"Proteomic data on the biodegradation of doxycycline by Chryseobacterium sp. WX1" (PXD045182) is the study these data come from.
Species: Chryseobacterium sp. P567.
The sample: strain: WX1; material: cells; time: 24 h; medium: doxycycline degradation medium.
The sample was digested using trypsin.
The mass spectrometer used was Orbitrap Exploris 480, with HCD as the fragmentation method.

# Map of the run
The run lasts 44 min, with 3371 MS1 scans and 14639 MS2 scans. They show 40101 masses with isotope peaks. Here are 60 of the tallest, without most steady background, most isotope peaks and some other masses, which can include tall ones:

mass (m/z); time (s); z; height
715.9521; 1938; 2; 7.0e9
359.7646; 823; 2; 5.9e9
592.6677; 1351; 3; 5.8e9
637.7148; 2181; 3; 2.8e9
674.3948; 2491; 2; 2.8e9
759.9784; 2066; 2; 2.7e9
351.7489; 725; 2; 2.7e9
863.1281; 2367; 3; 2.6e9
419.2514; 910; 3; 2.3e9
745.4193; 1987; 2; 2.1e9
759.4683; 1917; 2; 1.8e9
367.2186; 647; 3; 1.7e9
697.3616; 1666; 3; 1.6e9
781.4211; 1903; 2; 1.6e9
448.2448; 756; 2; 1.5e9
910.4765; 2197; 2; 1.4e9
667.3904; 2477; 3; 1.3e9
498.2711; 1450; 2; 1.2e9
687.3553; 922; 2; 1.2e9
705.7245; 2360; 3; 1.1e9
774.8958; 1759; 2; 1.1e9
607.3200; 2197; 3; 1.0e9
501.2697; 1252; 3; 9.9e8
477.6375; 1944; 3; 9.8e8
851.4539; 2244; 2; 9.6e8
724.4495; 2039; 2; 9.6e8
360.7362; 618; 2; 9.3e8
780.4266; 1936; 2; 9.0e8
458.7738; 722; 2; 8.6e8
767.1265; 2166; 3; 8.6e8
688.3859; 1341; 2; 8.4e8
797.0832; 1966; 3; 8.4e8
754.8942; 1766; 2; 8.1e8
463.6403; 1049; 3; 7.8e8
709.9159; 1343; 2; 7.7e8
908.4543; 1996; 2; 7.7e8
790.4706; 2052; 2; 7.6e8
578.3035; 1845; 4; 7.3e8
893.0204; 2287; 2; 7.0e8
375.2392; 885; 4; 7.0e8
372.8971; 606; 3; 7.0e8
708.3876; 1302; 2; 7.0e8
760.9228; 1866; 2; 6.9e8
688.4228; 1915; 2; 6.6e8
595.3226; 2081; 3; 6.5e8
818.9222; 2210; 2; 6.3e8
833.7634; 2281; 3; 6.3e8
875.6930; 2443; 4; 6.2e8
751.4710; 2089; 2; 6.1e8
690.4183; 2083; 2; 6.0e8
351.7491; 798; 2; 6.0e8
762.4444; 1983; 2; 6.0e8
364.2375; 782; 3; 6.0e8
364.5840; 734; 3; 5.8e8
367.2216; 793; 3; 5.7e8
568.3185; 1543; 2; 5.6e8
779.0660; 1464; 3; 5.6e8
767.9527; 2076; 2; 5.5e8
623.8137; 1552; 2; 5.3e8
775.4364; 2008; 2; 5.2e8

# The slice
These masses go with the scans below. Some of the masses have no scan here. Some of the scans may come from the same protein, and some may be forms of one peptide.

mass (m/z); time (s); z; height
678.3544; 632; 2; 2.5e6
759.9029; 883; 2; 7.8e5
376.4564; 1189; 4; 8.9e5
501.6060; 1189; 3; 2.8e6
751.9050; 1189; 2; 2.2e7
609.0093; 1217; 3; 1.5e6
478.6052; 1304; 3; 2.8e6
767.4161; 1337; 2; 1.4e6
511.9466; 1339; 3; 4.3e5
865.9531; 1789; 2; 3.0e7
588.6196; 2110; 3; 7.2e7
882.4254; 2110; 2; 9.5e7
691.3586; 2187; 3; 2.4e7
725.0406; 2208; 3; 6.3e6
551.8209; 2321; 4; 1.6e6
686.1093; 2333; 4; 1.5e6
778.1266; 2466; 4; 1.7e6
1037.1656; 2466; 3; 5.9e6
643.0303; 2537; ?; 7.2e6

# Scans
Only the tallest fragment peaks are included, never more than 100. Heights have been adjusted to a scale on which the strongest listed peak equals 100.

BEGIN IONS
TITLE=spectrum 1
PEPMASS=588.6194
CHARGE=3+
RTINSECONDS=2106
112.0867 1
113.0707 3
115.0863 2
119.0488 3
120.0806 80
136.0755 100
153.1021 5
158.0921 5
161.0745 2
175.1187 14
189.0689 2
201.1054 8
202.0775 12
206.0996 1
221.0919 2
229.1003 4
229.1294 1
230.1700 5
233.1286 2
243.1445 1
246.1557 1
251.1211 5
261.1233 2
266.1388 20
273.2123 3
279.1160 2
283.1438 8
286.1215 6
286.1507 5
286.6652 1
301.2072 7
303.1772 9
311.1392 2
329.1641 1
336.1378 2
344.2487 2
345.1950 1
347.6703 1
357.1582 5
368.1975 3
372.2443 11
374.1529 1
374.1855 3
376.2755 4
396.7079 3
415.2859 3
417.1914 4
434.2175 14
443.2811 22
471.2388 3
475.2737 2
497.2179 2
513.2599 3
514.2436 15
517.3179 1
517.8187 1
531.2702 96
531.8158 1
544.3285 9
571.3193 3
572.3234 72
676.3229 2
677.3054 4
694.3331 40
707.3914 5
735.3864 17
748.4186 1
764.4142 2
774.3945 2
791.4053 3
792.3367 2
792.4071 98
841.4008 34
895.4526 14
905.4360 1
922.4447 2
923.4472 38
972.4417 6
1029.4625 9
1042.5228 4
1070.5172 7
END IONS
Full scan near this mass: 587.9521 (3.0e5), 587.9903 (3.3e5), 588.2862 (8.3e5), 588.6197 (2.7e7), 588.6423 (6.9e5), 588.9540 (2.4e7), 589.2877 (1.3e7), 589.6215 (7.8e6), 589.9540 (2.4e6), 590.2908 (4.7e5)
Labelled peaks: y1+ +R (175.1187), y2+ +A (246.1557), y3+ +G (303.1772), y4+ +M (434.2175), y5+ +P (531.2702), y5++ (266.1388), y6+ +Y (694.3331), y6++ (347.6703), y7+ +F (841.4008), y8+ +M (972.4417), y9+ +G (1029.4625), b1+ +[+229.1629]-A (301.2072), b2+ +A (372.2443), b3+ +A (443.2811), b4+ +E (572.3234), b5+ +Y (735.3864), b6+ +G (792.4071), b7+ +M (923.4472), b8+ +F (1070.5172), y1-NH3+ (158.0921), y2-NH3+ (229.1294), y3-NH3+ (286.1507), y4-NH3+ (417.1914), y5-NH3+ (514.2436), y6-NH3+ (677.3054), b6-H2O+ (774.3945), b7-H2O+ (905.4360), a1+ (273.2123), a2+ (344.2487), a3+ (415.2859), a4+ (544.3285), a5+ (707.3914), a6+ (764.4142), a7+ (895.4526), a8+ (1042.5228), internal-GM-CO (161.0745), internal-GM (189.0689), internal-PM-CO (201.1054), internal-YG (221.0919), internal-PM (229.1003), internal-YP-CO (233.1286), internal-MF-CO (251.1211), internal-YP (261.1233), internal-MF (279.1160), internal-FY-CO (283.1438), internal-PMG (286.1215), internal-FY (311.1392), internal-GMF (336.1378), internal-PMGA (357.1582), imm R-NH3 (112.0867), imm F (120.0806), imm Y (136.0755), cleaved tag (230.1700)
Potential peptides: {"[+229.1629]-AAAEYGMFYPMGAR": "very high"}

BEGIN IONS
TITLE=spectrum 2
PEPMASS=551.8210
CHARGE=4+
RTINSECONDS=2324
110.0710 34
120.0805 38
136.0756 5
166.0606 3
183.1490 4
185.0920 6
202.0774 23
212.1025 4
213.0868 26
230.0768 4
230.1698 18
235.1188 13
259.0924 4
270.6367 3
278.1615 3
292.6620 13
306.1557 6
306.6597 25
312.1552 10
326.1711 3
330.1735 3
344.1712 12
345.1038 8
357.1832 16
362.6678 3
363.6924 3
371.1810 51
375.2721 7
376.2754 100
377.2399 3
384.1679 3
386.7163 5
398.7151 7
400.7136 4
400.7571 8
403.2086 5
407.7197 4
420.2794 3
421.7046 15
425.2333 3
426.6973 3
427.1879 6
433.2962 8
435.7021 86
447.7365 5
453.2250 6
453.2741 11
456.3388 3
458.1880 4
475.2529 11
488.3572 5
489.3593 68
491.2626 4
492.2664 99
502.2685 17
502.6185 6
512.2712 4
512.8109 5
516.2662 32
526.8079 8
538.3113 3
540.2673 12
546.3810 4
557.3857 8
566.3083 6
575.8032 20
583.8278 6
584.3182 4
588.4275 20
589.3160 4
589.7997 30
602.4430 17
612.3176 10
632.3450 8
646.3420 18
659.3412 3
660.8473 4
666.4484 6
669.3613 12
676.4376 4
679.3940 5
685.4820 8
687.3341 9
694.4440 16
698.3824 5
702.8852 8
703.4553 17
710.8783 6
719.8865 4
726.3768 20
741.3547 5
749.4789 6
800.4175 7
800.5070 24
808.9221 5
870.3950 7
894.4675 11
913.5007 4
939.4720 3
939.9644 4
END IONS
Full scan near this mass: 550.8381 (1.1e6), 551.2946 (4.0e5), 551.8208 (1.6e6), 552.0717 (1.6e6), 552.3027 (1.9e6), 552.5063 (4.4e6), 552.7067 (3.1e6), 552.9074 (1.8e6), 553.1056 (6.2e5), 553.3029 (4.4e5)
Labelled peaks: y1+ +K[+229.1629] (376.2754), y2+ +I (489.3593), y3+ +V (588.4275), y4+ +D (703.4553), y5+ +P (800.5070), y5++ (400.7571), b1+ +[+229.1629]-F (377.2399), b2+ +D (492.2664), b3+ +P (589.3160), b4+ +H (726.3768), b4++ (363.6924), b6+ +PA (894.4675), b6++ (447.7365), b7++ +H (516.2662), b8++ +F (589.7997), b9++ +I (646.3420), b10++ +L (702.8852), b12++ +PD (808.9221), b5-H2O++ (403.2086), a4+ (698.3824), internal-DP-CO (185.0920), internal-DP (213.0868), internal-PH (235.1188), internal-HPA (306.1557), internal-PDV (312.1552), internal-LPD (326.1711), internal-PAHF (453.2250), internal-PHPAH (540.2673), internal-PAHFI (566.3083), internal-PAHFIL (679.3940), internal-PHPAHF (687.3341), imm H (110.0710), imm F (120.0805), cleaved tag (230.1698)
Potential peptides: {"[+229.1629]-FDPHPAHFILPDVIK[+229.1629]": "very high"}

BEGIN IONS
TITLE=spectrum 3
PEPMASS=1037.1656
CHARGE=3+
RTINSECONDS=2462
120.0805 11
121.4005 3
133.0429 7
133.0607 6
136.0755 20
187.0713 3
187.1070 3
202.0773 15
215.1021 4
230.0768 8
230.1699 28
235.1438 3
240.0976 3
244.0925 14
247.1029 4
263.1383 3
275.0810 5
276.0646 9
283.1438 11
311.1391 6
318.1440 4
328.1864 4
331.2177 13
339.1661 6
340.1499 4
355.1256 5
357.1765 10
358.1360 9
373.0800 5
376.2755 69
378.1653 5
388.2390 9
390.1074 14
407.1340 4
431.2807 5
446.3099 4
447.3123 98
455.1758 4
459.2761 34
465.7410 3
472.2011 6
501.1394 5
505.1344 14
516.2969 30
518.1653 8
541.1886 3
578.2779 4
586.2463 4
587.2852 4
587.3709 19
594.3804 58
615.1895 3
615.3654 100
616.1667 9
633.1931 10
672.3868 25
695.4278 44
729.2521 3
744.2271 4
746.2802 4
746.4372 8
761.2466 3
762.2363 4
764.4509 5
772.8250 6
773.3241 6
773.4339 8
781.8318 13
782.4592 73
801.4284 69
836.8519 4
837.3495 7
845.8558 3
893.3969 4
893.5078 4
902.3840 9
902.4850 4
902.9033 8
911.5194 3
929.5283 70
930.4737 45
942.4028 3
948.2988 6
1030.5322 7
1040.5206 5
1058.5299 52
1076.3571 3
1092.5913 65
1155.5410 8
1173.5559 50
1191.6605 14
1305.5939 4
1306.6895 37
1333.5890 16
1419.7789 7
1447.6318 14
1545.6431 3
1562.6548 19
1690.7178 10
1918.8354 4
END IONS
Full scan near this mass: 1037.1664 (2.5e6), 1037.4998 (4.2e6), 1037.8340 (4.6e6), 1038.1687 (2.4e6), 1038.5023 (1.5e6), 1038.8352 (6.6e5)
Labelled peaks: y1+ +K[+229.1629] (376.2755), y2+ +A (447.3123), y3+ +F (594.3804), y4+ +T (695.4278), y5+ +S (782.4592), y6+ +F (929.5283), y7+ +Y (1092.5913), y8+ +V (1191.6605), y9+ +D (1306.6895), y10+ +I (1419.7789), b1+ +[+229.1629]-T (331.2177), b2+ +G (388.2390), b3+ +A (459.2761), b4+ +G (516.2969), b5+ +V (615.3654), b6+ +G (672.3868), b7+ +E (801.4284), b8+ +E (930.4737), b9+ +Q (1058.5299), b10+ +D (1173.5559), b11+ +C[+57.0215] (1333.5890), b12+ +N (1447.6318), b13+ +D (1562.6548), b14+ +Q (1690.7178), b16+ +ID (1918.8354), y5-H2O+ (764.4509), y6-H2O+ (911.5194), b9-H2O+ (1040.5206), b10-H2O+ (1155.5410), b13-NH3+ (1545.6431), a3+ (431.2807), a5+ (587.3709), a7+ (773.4339), a9+ (1030.5322), a11+ (1305.5939), internal-GE (187.0713), internal-DV-CO (187.1070), internal-DV (215.1021), internal-ND (230.0768), internal-VY-CO (235.1438), internal-QD (244.0925), internal-VY (263.1383), internal-C[+57.0215]N (275.0810), internal-DC[+57.0215] (276.0646), internal-YF-CO (283.1438), internal-YF (311.1391), internal-IDV (328.1864), internal-DQI (357.1765), internal-NDQ (358.1360), internal-DVY (378.1653), internal-DC[+57.0215]N (390.1074), internal-DQID (472.2011), internal-DC[+57.0215]ND (505.1344), internal-QDC[+57.0215]N (518.1653), imm F (120.0805), imm C(cam) (133.0429), imm Y (136.0755), cleaved tag (230.1699)
Potential peptides: {"[+229.1629]-TGAGVGEEQDC[+57.0215]NDQIDVYFSTFAK[+229.1629]": "very high"}

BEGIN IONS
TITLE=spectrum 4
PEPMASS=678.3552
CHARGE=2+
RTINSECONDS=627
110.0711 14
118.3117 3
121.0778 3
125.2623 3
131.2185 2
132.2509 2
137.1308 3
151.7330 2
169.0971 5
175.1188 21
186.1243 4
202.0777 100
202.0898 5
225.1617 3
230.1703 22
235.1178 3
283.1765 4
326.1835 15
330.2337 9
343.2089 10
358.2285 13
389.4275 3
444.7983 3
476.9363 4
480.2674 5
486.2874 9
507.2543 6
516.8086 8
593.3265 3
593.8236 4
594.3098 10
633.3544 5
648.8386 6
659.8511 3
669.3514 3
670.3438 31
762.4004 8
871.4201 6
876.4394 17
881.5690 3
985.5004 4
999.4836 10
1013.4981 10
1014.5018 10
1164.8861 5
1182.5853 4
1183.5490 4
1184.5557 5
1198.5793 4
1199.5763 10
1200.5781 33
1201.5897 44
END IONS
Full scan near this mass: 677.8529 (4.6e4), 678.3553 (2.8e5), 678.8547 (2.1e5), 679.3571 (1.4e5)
Labelled peaks: y1+ +R (175.1188), y3+ +PA (343.2089), y4+ +H (480.2674), y5+ +N (594.3098), b1+ +[+229.1629]-Q (358.2285), b2+ +Q (486.2874), b3+ +F (633.3544), b4+ +E (762.4004), b5+ +N (876.4394), b6+ +H (1013.4981), b6++ (507.2543), y3-NH3+ (326.1835), a1+ (330.2337), a6+ (985.5004), precursor-H2O++ (669.3514), imm H (110.0711), cleaved tag (230.1703), b6+ iso1 (1014.5018)
Potential peptides: {"[+229.1629]-QQFENHPAR": "very high"}

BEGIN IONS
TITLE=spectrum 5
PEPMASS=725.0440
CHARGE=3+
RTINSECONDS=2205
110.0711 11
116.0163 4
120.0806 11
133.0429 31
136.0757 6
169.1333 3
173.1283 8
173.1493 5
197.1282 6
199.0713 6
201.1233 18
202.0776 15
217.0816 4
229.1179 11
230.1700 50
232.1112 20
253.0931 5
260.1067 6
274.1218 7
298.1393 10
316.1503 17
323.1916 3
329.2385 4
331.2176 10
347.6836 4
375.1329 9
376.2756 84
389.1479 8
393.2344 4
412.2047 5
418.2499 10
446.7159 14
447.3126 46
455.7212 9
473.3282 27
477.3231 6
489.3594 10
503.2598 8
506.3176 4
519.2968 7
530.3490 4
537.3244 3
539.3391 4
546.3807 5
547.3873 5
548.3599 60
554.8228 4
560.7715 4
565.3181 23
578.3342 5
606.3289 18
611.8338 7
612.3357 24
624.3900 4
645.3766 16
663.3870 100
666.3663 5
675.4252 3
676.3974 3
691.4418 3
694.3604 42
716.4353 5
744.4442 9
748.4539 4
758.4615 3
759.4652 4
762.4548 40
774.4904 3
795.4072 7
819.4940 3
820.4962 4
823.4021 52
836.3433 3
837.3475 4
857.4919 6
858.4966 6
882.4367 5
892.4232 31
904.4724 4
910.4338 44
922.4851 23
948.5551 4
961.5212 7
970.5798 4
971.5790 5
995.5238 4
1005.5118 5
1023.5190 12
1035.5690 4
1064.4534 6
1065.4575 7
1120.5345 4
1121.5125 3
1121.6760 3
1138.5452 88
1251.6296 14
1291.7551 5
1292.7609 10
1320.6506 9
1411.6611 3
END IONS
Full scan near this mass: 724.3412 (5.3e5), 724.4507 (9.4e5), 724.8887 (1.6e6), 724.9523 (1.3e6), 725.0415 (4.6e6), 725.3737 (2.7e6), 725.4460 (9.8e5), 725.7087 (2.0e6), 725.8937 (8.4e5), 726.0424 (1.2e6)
Labelled peaks: y1+ +K[+229.1629] (376.2756), y2+ +A (447.3126), y3+ +T (548.3599), y4+ +D (663.3870), y5+ +V (762.4548), y6+ +C[+57.0215] (922.4851), y7+ +L (1035.5690), b1+ +[+229.1629]-T (331.2176), b2+ +S (418.2499), b3+ +F (565.3181), b4+ +E (694.3604), b5+ +E (823.4021), b6+ +S (910.4338), b7+ +L (1023.5190), b8+ +D (1138.5452), b9+ +L (1251.6296), b10+ +C[+57.0215] (1411.6611), y3-H2O+ (530.3490), y4-H2O+ (645.3766), y4-H2O++ (323.1916), y5-H2O+ (744.4442), y6-H2O+ (904.4724), b6-H2O+ (892.4232), b7-H2O+ (1005.5118), b8-H2O+ (1120.5345), a3+ (537.3244), a4+ (666.3663), a5+ (795.4072), a6+ (882.4367), a7+ (995.5238), internal-SL-CO (173.1283), internal-ES-H2O (199.0713), internal-SL (201.1233), internal-ES (217.0816), internal-LD (229.1179), internal-C[+57.0215]V-CO (232.1112), internal-C[+57.0215]V (260.1067), internal-LC[+57.0215] (274.1218), internal-SLD-H2O (298.1393), internal-SLD (316.1503), internal-C[+57.0215]VD (375.1329), internal-DLC[+57.0215] (389.1479), imm F (120.0806), imm C(cam) (133.0429), cleaved tag (230.1700)
Potential peptides: {"[+229.1629]-TSFEESLDLC[+57.0215]VDTAK[+229.1629]": "very high"}

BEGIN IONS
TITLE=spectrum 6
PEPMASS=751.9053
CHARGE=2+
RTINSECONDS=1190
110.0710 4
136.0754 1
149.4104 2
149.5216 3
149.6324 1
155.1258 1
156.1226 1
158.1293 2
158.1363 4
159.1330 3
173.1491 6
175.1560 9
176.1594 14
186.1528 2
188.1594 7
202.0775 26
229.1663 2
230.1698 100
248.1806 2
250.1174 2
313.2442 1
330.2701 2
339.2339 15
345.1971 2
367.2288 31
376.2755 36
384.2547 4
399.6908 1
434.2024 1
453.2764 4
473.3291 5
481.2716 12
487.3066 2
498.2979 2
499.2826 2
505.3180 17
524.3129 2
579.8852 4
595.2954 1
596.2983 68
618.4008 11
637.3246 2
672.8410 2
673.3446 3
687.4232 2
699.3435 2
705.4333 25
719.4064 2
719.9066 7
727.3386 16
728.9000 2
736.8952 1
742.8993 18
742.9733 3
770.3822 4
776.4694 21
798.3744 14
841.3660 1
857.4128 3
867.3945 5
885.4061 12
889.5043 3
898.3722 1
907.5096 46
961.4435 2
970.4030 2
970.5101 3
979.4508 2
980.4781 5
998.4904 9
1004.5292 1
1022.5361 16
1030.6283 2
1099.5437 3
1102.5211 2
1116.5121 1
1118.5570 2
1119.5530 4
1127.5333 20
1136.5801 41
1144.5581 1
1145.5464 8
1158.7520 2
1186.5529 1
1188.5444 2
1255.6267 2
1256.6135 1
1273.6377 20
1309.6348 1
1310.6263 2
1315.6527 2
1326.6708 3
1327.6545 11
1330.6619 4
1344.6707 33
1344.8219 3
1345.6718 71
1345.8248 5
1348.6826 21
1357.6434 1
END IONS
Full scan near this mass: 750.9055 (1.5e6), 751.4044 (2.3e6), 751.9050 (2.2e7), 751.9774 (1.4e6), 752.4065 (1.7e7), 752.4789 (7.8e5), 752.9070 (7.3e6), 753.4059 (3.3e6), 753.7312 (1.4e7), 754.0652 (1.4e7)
Labelled peaks: y1+ +K[+229.1629] (376.2755), y2+ +E (505.3180), y3+ +L (618.4008), y4+ +S (705.4333), y5+ +A (776.4694), y6+ +M (907.5096), y7+ +D (1022.5361), y8+ +N (1136.5801), b1+ +[+229.1629]-H (367.2288), b2+ +N (481.2716), b3+ +D (596.2983), b4+ +M (727.3386), b5+ +A (798.3744), b5++ (399.6908), b6+ +S (885.4061), b7+ +L (998.4904), b8+ +E (1127.5333), y2-H2O+ (487.3066), y4-H2O+ (687.4232), y6-H2O+ (889.5043), y7-H2O+ (1004.5292), y8-NH3+ (1119.5530), b6-H2O+ (867.3945), b6-H2O++ (434.2024), b7-H2O+ (980.4781), a1+ (339.2339), a2+ (453.2764), a4+ (699.3435), a5+ (770.3822), a6+ (857.4128), a8+ (1099.5437), precursor-H2O++ (742.8993), imm H (110.0710), cleaved tag (230.1698)
Potential peptides: {"[+229.1629]-HNDMASLEK[+229.1629]": "very high"}

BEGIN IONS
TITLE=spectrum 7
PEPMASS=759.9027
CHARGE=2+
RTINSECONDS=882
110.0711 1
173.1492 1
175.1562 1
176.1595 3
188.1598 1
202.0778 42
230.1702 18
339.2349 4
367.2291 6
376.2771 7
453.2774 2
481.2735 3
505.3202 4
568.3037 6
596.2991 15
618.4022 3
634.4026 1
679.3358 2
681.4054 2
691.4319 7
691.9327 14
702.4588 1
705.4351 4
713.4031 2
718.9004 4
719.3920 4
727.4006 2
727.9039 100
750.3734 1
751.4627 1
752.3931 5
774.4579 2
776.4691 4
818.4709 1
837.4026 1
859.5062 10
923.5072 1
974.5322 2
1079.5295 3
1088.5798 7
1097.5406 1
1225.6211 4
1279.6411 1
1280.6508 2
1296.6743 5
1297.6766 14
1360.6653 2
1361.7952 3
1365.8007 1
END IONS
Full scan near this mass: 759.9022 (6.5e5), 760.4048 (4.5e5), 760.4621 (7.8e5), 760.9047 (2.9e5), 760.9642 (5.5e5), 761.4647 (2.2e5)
Compared with scan 6, the neutral mass is about 15.99 Da heavier. The peaks in common include that scan's b1+, b2+, b3+, y1+, y2+, y3+, y4+ and y5+. Moved by the same mass: scan 6's y6+ to 923.5072.
Labelled peaks: y1+ +K[+229.1629] (376.2771), y2+ +E (505.3202), y3+ +L (618.4022), y4+ +S (705.4351), y5+ +A (776.4691), y6+ +M[+15.9949] (923.5072), b1+ +[+229.1629]-H (367.2291), b2+ +N (481.2735), b3+ +D (596.2991), y6-CH4SO+ (859.5062), y7-CH4SO+ (974.5322), y8-CH4SO+ (1088.5798), b4-CH4SO+ (679.3358), b5-CH4SO+ (750.3734), b6-CH4SO+ (837.4026), b8-CH4SO+ (1079.5295), a1+ (339.2349), a2+ (453.2774), a3+ (568.3037), precursor-CH4SO++ (727.9039), imm H (110.0711), cleaved tag (230.1702)
Potential peptides: {"[+229.1629]-HNDM[+15.9949]ASLEK[+229.1629]": "very high"}

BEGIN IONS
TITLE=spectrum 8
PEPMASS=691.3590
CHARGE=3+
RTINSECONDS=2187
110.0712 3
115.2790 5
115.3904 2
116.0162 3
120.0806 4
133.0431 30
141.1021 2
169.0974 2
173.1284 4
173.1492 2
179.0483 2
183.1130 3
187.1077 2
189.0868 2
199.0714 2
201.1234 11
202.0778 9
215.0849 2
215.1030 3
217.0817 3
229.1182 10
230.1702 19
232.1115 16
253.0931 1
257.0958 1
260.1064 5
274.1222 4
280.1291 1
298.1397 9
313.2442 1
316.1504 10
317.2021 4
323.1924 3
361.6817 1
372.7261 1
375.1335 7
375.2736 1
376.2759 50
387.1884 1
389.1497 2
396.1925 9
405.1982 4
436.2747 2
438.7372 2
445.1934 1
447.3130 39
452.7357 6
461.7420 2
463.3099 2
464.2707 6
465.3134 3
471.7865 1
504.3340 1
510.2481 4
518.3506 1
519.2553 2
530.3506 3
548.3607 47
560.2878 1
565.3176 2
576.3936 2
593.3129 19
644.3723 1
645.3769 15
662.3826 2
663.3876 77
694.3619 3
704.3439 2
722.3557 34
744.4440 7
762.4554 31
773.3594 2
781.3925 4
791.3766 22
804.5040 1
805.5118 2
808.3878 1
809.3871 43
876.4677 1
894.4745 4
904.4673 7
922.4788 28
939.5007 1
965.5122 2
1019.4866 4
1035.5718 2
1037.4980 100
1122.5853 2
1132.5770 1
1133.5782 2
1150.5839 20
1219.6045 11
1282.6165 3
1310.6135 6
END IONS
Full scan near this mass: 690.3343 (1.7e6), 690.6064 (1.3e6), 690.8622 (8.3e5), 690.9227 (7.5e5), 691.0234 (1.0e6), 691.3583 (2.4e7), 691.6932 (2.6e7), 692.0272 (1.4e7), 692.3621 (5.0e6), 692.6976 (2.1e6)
Relative to scan 5, this peptide measures about 101.05 Da lighter. Recurring here: scan 5's y1+, y2+, y3+, y4+, y5+ and y7+. Moved by the same mass: that scan's b2+ to 317.2021 (b1+ here), b3+ to 464.2707 (b2+ here), b4+ to 593.3129 (b3+ here), b5+ to 722.3557 (b4+ here), b6+ to 809.3871 (b5+ here).
Labelled peaks: y1+ +K[+229.1629] (376.2759), y2+ +A (447.3130), y3+ +T (548.3607), y4+ +D (663.3876), y5+ +V (762.4554), y6++ +C[+57.0215] (461.7420), y7+ +L (1035.5718), b1+ +[+229.1629]-S (317.2021), b2+ +F (464.2707), b3+ +E (593.3129), b4+ +E (722.3557), b5+ +S (809.3871), b6+ +L (922.4788), b7+ +D (1037.4980), b8+ +L (1150.5839), b9+ +C[+57.0215] (1310.6135), y3-H2O+ (530.3506), y4-H2O+ (645.3769), y4-H2O++ (323.1924), y5-H2O+ (744.4440), y5-H2O++ (372.7261), y8-NH3+ (1133.5782), b4-H2O+ (704.3439), b5-H2O+ (791.3766), b6-H2O+ (904.4673), b7-H2O+ (1019.4866), b8-H2O+ (1132.5770), a2+ (436.2747), a3+ (565.3176), a4+ (694.3619), a5+ (781.3925), a6+ (894.4745), a8+ (1122.5853), a9+ (1282.6165), internal-SL-CO (173.1284), internal-SL-H2O (183.1130), internal-VD-CO (187.1077), internal-ES-CO (189.0868), internal-ES-H2O (199.0714), internal-SL (201.1234), internal-VD (215.1030), internal-ES (217.0817), internal-LD (229.1182), internal-C[+57.0215]V-CO (232.1115), internal-C[+57.0215]V (260.1064), internal-LC[+57.0215] (274.1222), internal-SLD-H2O (298.1397), internal-SLD (316.1504), internal-C[+57.0215]VD (375.1335), internal-VDTA (387.1884), internal-DLC[+57.0215] (389.1497), internal-ESLD (445.1934), imm F (120.0806), imm C(cam) (133.0431), cleaved tag (230.1702)
Potential peptides: {"[+229.1629]-SFEESLDLC[+57.0215]VDTAK[+229.1629]": "very high"}

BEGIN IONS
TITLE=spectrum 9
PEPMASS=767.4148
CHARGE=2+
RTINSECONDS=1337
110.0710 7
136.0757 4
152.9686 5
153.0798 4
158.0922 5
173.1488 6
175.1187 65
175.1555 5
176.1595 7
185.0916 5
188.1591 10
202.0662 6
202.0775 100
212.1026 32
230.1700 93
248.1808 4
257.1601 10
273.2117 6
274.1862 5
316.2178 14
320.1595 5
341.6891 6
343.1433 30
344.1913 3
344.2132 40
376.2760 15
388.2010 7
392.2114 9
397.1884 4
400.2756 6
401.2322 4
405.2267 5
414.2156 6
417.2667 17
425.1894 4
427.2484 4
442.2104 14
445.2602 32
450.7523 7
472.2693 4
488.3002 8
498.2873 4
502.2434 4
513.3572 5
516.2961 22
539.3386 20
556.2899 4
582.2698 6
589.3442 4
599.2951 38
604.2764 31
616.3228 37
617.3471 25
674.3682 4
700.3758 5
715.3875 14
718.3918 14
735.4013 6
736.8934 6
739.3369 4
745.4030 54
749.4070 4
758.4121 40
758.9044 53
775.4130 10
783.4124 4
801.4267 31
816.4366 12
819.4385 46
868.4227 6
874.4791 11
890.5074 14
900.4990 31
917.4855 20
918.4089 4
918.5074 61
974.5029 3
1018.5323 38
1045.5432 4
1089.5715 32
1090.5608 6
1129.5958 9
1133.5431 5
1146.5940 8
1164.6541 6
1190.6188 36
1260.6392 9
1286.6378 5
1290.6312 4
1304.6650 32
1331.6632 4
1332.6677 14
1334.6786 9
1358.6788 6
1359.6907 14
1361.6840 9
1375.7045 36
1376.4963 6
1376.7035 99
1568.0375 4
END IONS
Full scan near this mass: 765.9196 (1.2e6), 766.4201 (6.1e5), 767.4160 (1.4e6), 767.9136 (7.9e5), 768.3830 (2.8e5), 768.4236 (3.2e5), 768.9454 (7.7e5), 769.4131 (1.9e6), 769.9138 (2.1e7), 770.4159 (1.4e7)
Labelled peaks: y1+ +R (175.1187), y2+ +V (274.1862), y3+ +M (405.2267), y5+ +PN (616.3228), y6+ +V (715.3875), y7+ +T (816.4366), y8+ +T (917.4855), y9+ +T (1018.5323), y10+ +A (1089.5715), y11+ +T (1190.6188), b1+ +[+229.1629]-N (344.2132), b2+ +T (445.2602), b3+ +A (516.2961), b4+ +T (617.3471), b5+ +T (718.3918), b6+ +T (819.4385), b7+ +V (918.5074), b9+ +PN (1129.5958), b10+ +M (1260.6392), y1-NH3+ (158.0922), y2-NH3+ (257.1601), y3-NH3+ (388.2010), y4-NH3+ (502.2434), y5-NH3+ (599.2951), b2-H2O+ (427.2484), b3-H2O+ (498.2873), b5-H2O+ (700.3758), b6-H2O+ (801.4267), b7-H2O+ (900.4990), a1+ (316.2178), a2+ (417.2667), a3+ (488.3002), a7+ (890.5074), precursor-H2O++ (758.4121), precursor-NH3++ (758.9044), internal-PN (212.1026), internal-PNM (343.1433), internal-VPNM (442.2104), cleaved tag (230.1700)
Potential peptides: {"[+229.1629]-NTATTTVPNMVR": "very high"}

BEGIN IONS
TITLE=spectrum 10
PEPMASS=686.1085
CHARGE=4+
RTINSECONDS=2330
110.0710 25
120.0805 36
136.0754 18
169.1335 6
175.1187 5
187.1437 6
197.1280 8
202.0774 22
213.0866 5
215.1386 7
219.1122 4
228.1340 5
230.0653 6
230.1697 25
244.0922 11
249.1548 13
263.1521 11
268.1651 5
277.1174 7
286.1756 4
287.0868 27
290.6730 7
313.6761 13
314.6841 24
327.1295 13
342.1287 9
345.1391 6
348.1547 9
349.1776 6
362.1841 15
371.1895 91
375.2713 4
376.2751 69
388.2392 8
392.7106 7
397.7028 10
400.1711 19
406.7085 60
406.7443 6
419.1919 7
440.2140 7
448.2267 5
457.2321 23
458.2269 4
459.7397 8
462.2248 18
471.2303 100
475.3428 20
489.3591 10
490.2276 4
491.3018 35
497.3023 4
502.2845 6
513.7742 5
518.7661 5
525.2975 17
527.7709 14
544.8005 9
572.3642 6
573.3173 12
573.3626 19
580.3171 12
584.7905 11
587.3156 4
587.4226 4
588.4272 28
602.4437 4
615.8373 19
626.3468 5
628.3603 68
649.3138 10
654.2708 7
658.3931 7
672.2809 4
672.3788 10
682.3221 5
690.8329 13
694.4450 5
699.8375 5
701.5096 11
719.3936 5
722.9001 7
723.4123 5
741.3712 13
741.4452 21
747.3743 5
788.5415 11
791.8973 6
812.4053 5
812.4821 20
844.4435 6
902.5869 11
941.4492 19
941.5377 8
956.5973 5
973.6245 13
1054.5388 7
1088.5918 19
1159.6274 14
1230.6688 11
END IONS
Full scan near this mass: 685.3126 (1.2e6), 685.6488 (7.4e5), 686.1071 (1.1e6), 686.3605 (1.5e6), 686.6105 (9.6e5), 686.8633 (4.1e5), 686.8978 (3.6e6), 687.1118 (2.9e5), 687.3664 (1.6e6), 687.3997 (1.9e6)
Labelled peaks: y1+ +K[+229.1629] (376.2751), y2+ +D (491.3018), y3+ +H (628.3603), y3++ (314.6841), y4+ +I (741.4452), y5+ +A (812.4821), y5++ (406.7443), y7+ +FE (1088.5918), y7++ (544.8005), y8+ +A (1159.6274), y8++ (580.3171), y9+ +A (1230.6688), y9++ (615.8373), y10++ +L (672.3788), y11++ +T (722.9001), y13++ +NE (844.4435), b2+ +[+229.1629]-AS (388.2392), b3+ +H (525.2975), b3++ (263.1521), b4+ +T (626.3468), b4++ (313.6761), b5+ +D (741.3712), b5++ (371.1895), b6+ +A (812.4053), b6++ (406.7085), b7+ +E (941.4492), b7++ (471.2303), b8+ +I (1054.5388), b8++ (527.7709), b9++ +N (584.7905), b10++ +E (649.3138), b11++ +T (699.8375), b13++ +LA (791.8973), b5-H2O++ (362.1841), b6-H2O++ (397.7028), b7-H2O++ (462.2248), b8-H2O++ (518.7661), b11-H2O++ (690.8329), b12-H2O++ (747.3743), a3+ (497.3023), internal-TL-CO (187.1437), internal-TL-H2O (197.1280), internal-TL (215.1386), internal-AF (219.1122), internal-IN (228.1340), internal-NE (244.0922), internal-TLA-H2O (268.1651), internal-FE (277.1174), internal-TLA (286.1756), internal-NET-H2O (327.1295), internal-NET (345.1391), internal-AFE (348.1547), internal-AAFE (419.1919), internal-INET (458.2269), imm H (110.0710), imm F (120.0805), cleaved tag (230.1697)
Potential peptides: {"[+229.1629]-ASHTDAEINETLAAFEAIHDK[+229.1629]": "very high"}

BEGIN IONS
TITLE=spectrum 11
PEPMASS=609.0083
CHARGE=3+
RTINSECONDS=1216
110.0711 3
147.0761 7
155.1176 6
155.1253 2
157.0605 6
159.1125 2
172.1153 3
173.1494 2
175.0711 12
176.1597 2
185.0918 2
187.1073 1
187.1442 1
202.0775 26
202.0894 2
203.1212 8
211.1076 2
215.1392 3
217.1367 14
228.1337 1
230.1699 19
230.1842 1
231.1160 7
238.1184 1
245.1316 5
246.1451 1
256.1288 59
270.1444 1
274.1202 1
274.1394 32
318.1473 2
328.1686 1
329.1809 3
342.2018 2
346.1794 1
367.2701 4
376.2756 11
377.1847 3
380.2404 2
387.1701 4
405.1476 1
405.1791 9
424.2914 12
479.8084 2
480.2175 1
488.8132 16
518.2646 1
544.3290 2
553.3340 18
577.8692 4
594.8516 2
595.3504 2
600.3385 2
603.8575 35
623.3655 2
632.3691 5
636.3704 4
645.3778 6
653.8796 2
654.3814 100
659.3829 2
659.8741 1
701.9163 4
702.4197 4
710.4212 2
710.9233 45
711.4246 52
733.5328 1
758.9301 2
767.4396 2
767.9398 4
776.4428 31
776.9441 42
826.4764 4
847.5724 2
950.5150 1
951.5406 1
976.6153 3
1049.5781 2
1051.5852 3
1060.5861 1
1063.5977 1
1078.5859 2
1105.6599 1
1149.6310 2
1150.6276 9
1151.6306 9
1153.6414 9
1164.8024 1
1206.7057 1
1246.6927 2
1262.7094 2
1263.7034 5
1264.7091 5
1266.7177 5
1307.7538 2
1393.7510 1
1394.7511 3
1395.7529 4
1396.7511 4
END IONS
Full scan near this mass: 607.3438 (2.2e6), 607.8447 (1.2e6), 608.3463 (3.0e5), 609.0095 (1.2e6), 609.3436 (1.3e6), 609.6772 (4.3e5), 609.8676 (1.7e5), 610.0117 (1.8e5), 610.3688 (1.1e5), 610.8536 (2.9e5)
Labelled peaks: y1+ +K[+229.1629] (376.2756), y2+ +K[+229.1629] (733.5328), y2++ (367.2701), y3+ +N (847.5724), y3++ (424.2914), y4+ +E (976.6153), y4++ (488.8132), y5+ +E (1105.6599), y5++ (553.3340), y6+ +T (1206.7057), y6++ (603.8575), y7+ +T (1307.7538), y7++ (654.3814), y8++ +I (710.9233), y9++ +M (776.4428), b2+ +SS (175.0711), b3+ +V (274.1394), b4+ +M (405.1791), b5+ +I (518.2646), y4-H2O++ (479.8084), y5-H2O++ (544.3290), y6-H2O++ (594.8516), y6-NH3++ (595.3504), y7-H2O++ (645.3778), y8-H2O++ (701.9163), y9-H2O++ (767.4396), b2-H2O+ (157.0605), b3-H2O+ (256.1288), b4-H2O+ (387.1701), a2+ (147.0761), a3+ (246.1451), a4+ (377.1847), internal-SV-CO (159.1125), internal-SV (187.1073), internal-IT-CO (187.1442), internal-VM-CO (203.1212), internal-IT (215.1392), internal-MI-CO (217.1367), internal-VM (231.1160), internal-MI (245.1316), internal-SVM (318.1473), internal-MIT-H2O (328.1686), internal-MIT (346.1794), cleaved tag (230.1699), y8-H2O++ iso1 (702.4197), y8++ iso1 (711.4246), y9-H2O++ iso1 (767.9398), y9++ iso1 (776.9441)
Potential peptides: {"SSVMITTEENK[+229.1629]K[+229.1629]": "very high"}

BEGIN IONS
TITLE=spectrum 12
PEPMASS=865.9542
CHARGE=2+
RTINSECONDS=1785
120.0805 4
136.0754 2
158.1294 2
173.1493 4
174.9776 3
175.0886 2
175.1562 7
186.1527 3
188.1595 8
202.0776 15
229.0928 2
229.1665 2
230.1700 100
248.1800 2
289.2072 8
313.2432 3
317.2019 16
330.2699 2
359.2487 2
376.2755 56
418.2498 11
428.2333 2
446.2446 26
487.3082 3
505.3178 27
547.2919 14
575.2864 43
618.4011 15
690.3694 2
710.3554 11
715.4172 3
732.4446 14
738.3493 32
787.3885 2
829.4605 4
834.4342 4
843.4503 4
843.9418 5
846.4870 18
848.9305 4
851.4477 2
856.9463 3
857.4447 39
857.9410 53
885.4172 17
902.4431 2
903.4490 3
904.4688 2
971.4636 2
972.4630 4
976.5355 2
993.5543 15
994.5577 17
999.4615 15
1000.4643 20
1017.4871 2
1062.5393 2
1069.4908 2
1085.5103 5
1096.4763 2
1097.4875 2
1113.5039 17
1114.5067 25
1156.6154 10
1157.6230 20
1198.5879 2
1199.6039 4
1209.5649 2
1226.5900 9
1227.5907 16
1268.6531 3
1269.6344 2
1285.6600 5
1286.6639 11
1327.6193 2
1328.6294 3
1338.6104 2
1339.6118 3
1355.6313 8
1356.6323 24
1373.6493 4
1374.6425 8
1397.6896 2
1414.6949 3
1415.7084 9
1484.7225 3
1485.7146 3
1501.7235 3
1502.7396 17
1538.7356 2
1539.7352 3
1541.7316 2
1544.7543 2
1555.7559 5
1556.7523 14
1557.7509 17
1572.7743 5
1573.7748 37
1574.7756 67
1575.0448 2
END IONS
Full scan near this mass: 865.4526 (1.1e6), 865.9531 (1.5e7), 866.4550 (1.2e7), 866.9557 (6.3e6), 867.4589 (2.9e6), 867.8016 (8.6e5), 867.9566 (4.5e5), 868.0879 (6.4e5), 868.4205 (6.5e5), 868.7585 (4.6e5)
Labelled peaks: y1+ +K[+229.1629] (376.2755), y2+ +E (505.3178), y3+ +I (618.4011), y4+ +N (732.4446), y5+ +N (846.4870), y6+ +F (993.5543), y7+ +Y (1156.6154), y8+ +E (1285.6600), y9+ +E (1414.6949), b1+ +[+229.1629]-S (317.2019), b2+ +E (446.2446), b3+ +E (575.2864), b4+ +Y (738.3493), b5+ +F (885.4172), b6+ +N (999.4615), b7+ +N (1113.5039), b8+ +I (1226.5900), b9+ +E (1355.6313), y1-NH3+ (359.2487), y2-H2O+ (487.3082), y4-NH3+ (715.4172), y5-NH3+ (829.4605), y6-NH3+ (976.5355), b2-H2O+ (428.2333), b7-NH3+ (1096.4763), b8-NH3+ (1209.5649), b9-NH3+ (1338.6104), a1+ (289.2072), a2+ (418.2498), a3+ (547.2919), a4+ (710.3554), a6+ (971.4636), a7+ (1085.5103), a8+ (1198.5879), precursor-H2O++ (856.9463), precursor-NH3++ (857.4447), internal-NN (229.0928), imm F (120.0805), imm Y (136.0754), cleaved tag (230.1700), precursor-NH3++ iso1 (857.9410), y6+ iso1 (994.5577), b7-NH3+ iso1 (1097.4875), b9-NH3+ iso1 (1339.6118)
Potential peptides: {"[+229.1629]-SEEYFNNIEK[+229.1629]": "very high"}

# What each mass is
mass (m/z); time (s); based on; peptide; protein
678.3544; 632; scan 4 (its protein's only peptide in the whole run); [+229.1629]-QQFENHPAR; N-acetyltransferase domain-containing protein (A0A1N7Q711) (rests on one peptide)
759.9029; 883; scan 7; [+229.1629]-HNDM[+15.9949]ASLEK[+229.1629]; Pyridoxal phosphate-dependent aminotransferase family protein (A0A411DMY8)
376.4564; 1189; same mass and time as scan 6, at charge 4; [+229.1629]-HNDMASLEK[+229.1629]; Pyridoxal phosphate-dependent aminotransferase family protein (A0A411DMY8)
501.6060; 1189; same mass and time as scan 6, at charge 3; [+229.1629]-HNDMASLEK[+229.1629]; Pyridoxal phosphate-dependent aminotransferase family protein (A0A411DMY8)
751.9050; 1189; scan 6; [+229.1629]-HNDMASLEK[+229.1629]; Pyridoxal phosphate-dependent aminotransferase family protein (A0A411DMY8)
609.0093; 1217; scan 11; SSVMITTEENK[+229.1629]K[+229.1629]; MBL fold metallo-hydrolase (A0AAD0Z0Q2)
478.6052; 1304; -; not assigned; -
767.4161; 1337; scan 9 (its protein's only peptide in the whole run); [+229.1629]-NTATTTVPNMVR; MFS transporter (A0AAD0Z083) (rests on one peptide)
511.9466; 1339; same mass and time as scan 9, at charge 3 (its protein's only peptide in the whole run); [+229.1629]-NTATTTVPNMVR; MFS transporter (A0AAD0Z083) (rests on one peptide)
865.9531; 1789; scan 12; [+229.1629]-SEEYFNNIEK[+229.1629]; alaS
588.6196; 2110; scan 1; [+229.1629]-AAAEYGMFYPMGAR; Pyridoxal phosphate-dependent aminotransferase family protein (A0A411DMY8)
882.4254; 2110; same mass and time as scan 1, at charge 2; [+229.1629]-AAAEYGMFYPMGAR; Pyridoxal phosphate-dependent aminotransferase family protein (A0A411DMY8)
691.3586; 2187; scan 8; [+229.1629]-SFEESLDLC[+57.0215]VDTAK[+229.1629]; Ribosome-associated translation inhibitor RaiA (A0A411DI38)
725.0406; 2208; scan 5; [+229.1629]-TSFEESLDLC[+57.0215]VDTAK[+229.1629]; Ribosome-associated translation inhibitor RaiA (A0A411DI38)
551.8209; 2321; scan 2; [+229.1629]-FDPHPAHFILPDVIK[+229.1629]; MBL fold metallo-hydrolase (A0AAD0Z0Q2)
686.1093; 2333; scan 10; [+229.1629]-ASHTDAEINETLAAFEAIHDK[+229.1629]; Pyridoxal phosphate-dependent aminotransferase family protein (A0A411DMY8)
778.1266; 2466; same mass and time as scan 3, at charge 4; [+229.1629]-TGAGVGEEQDC[+57.0215]NDQIDVYFSTFAK[+229.1629]; Pyridoxal phosphate-dependent aminotransferase family protein (A0A411DMY8)
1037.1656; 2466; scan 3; [+229.1629]-TGAGVGEEQDC[+57.0215]NDQIDVYFSTFAK[+229.1629]; Pyridoxal phosphate-dependent aminotransferase family protein (A0A411DMY8)
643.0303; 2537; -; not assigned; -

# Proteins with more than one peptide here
- Scans 1, 3, 6, 7 and 10: 4 peptides of Pyridoxal phosphate-dependent aminotransferase family protein (EU348_11290, A0A411DMY8, Chryseobacterium indologenes). These scans cover residues 70-83, 158-166, 227-250 and 380-400 of its 424 residues.
- Scans 2 and 11: 2 peptides of MBL fold metallo-hydrolase (EG352_21405, A0AAD0Z0Q2, Chryseobacterium indologenes). These scans cover residues 36-47 and 197-211 of its 255 residues.
- Scans 5 and 8: 2 peptides of Ribosome-associated translation inhibitor RaiA (EU348_02205, A0A411DI38, Chryseobacterium indologenes). These scans cover residues 72-86 of its 96 residues.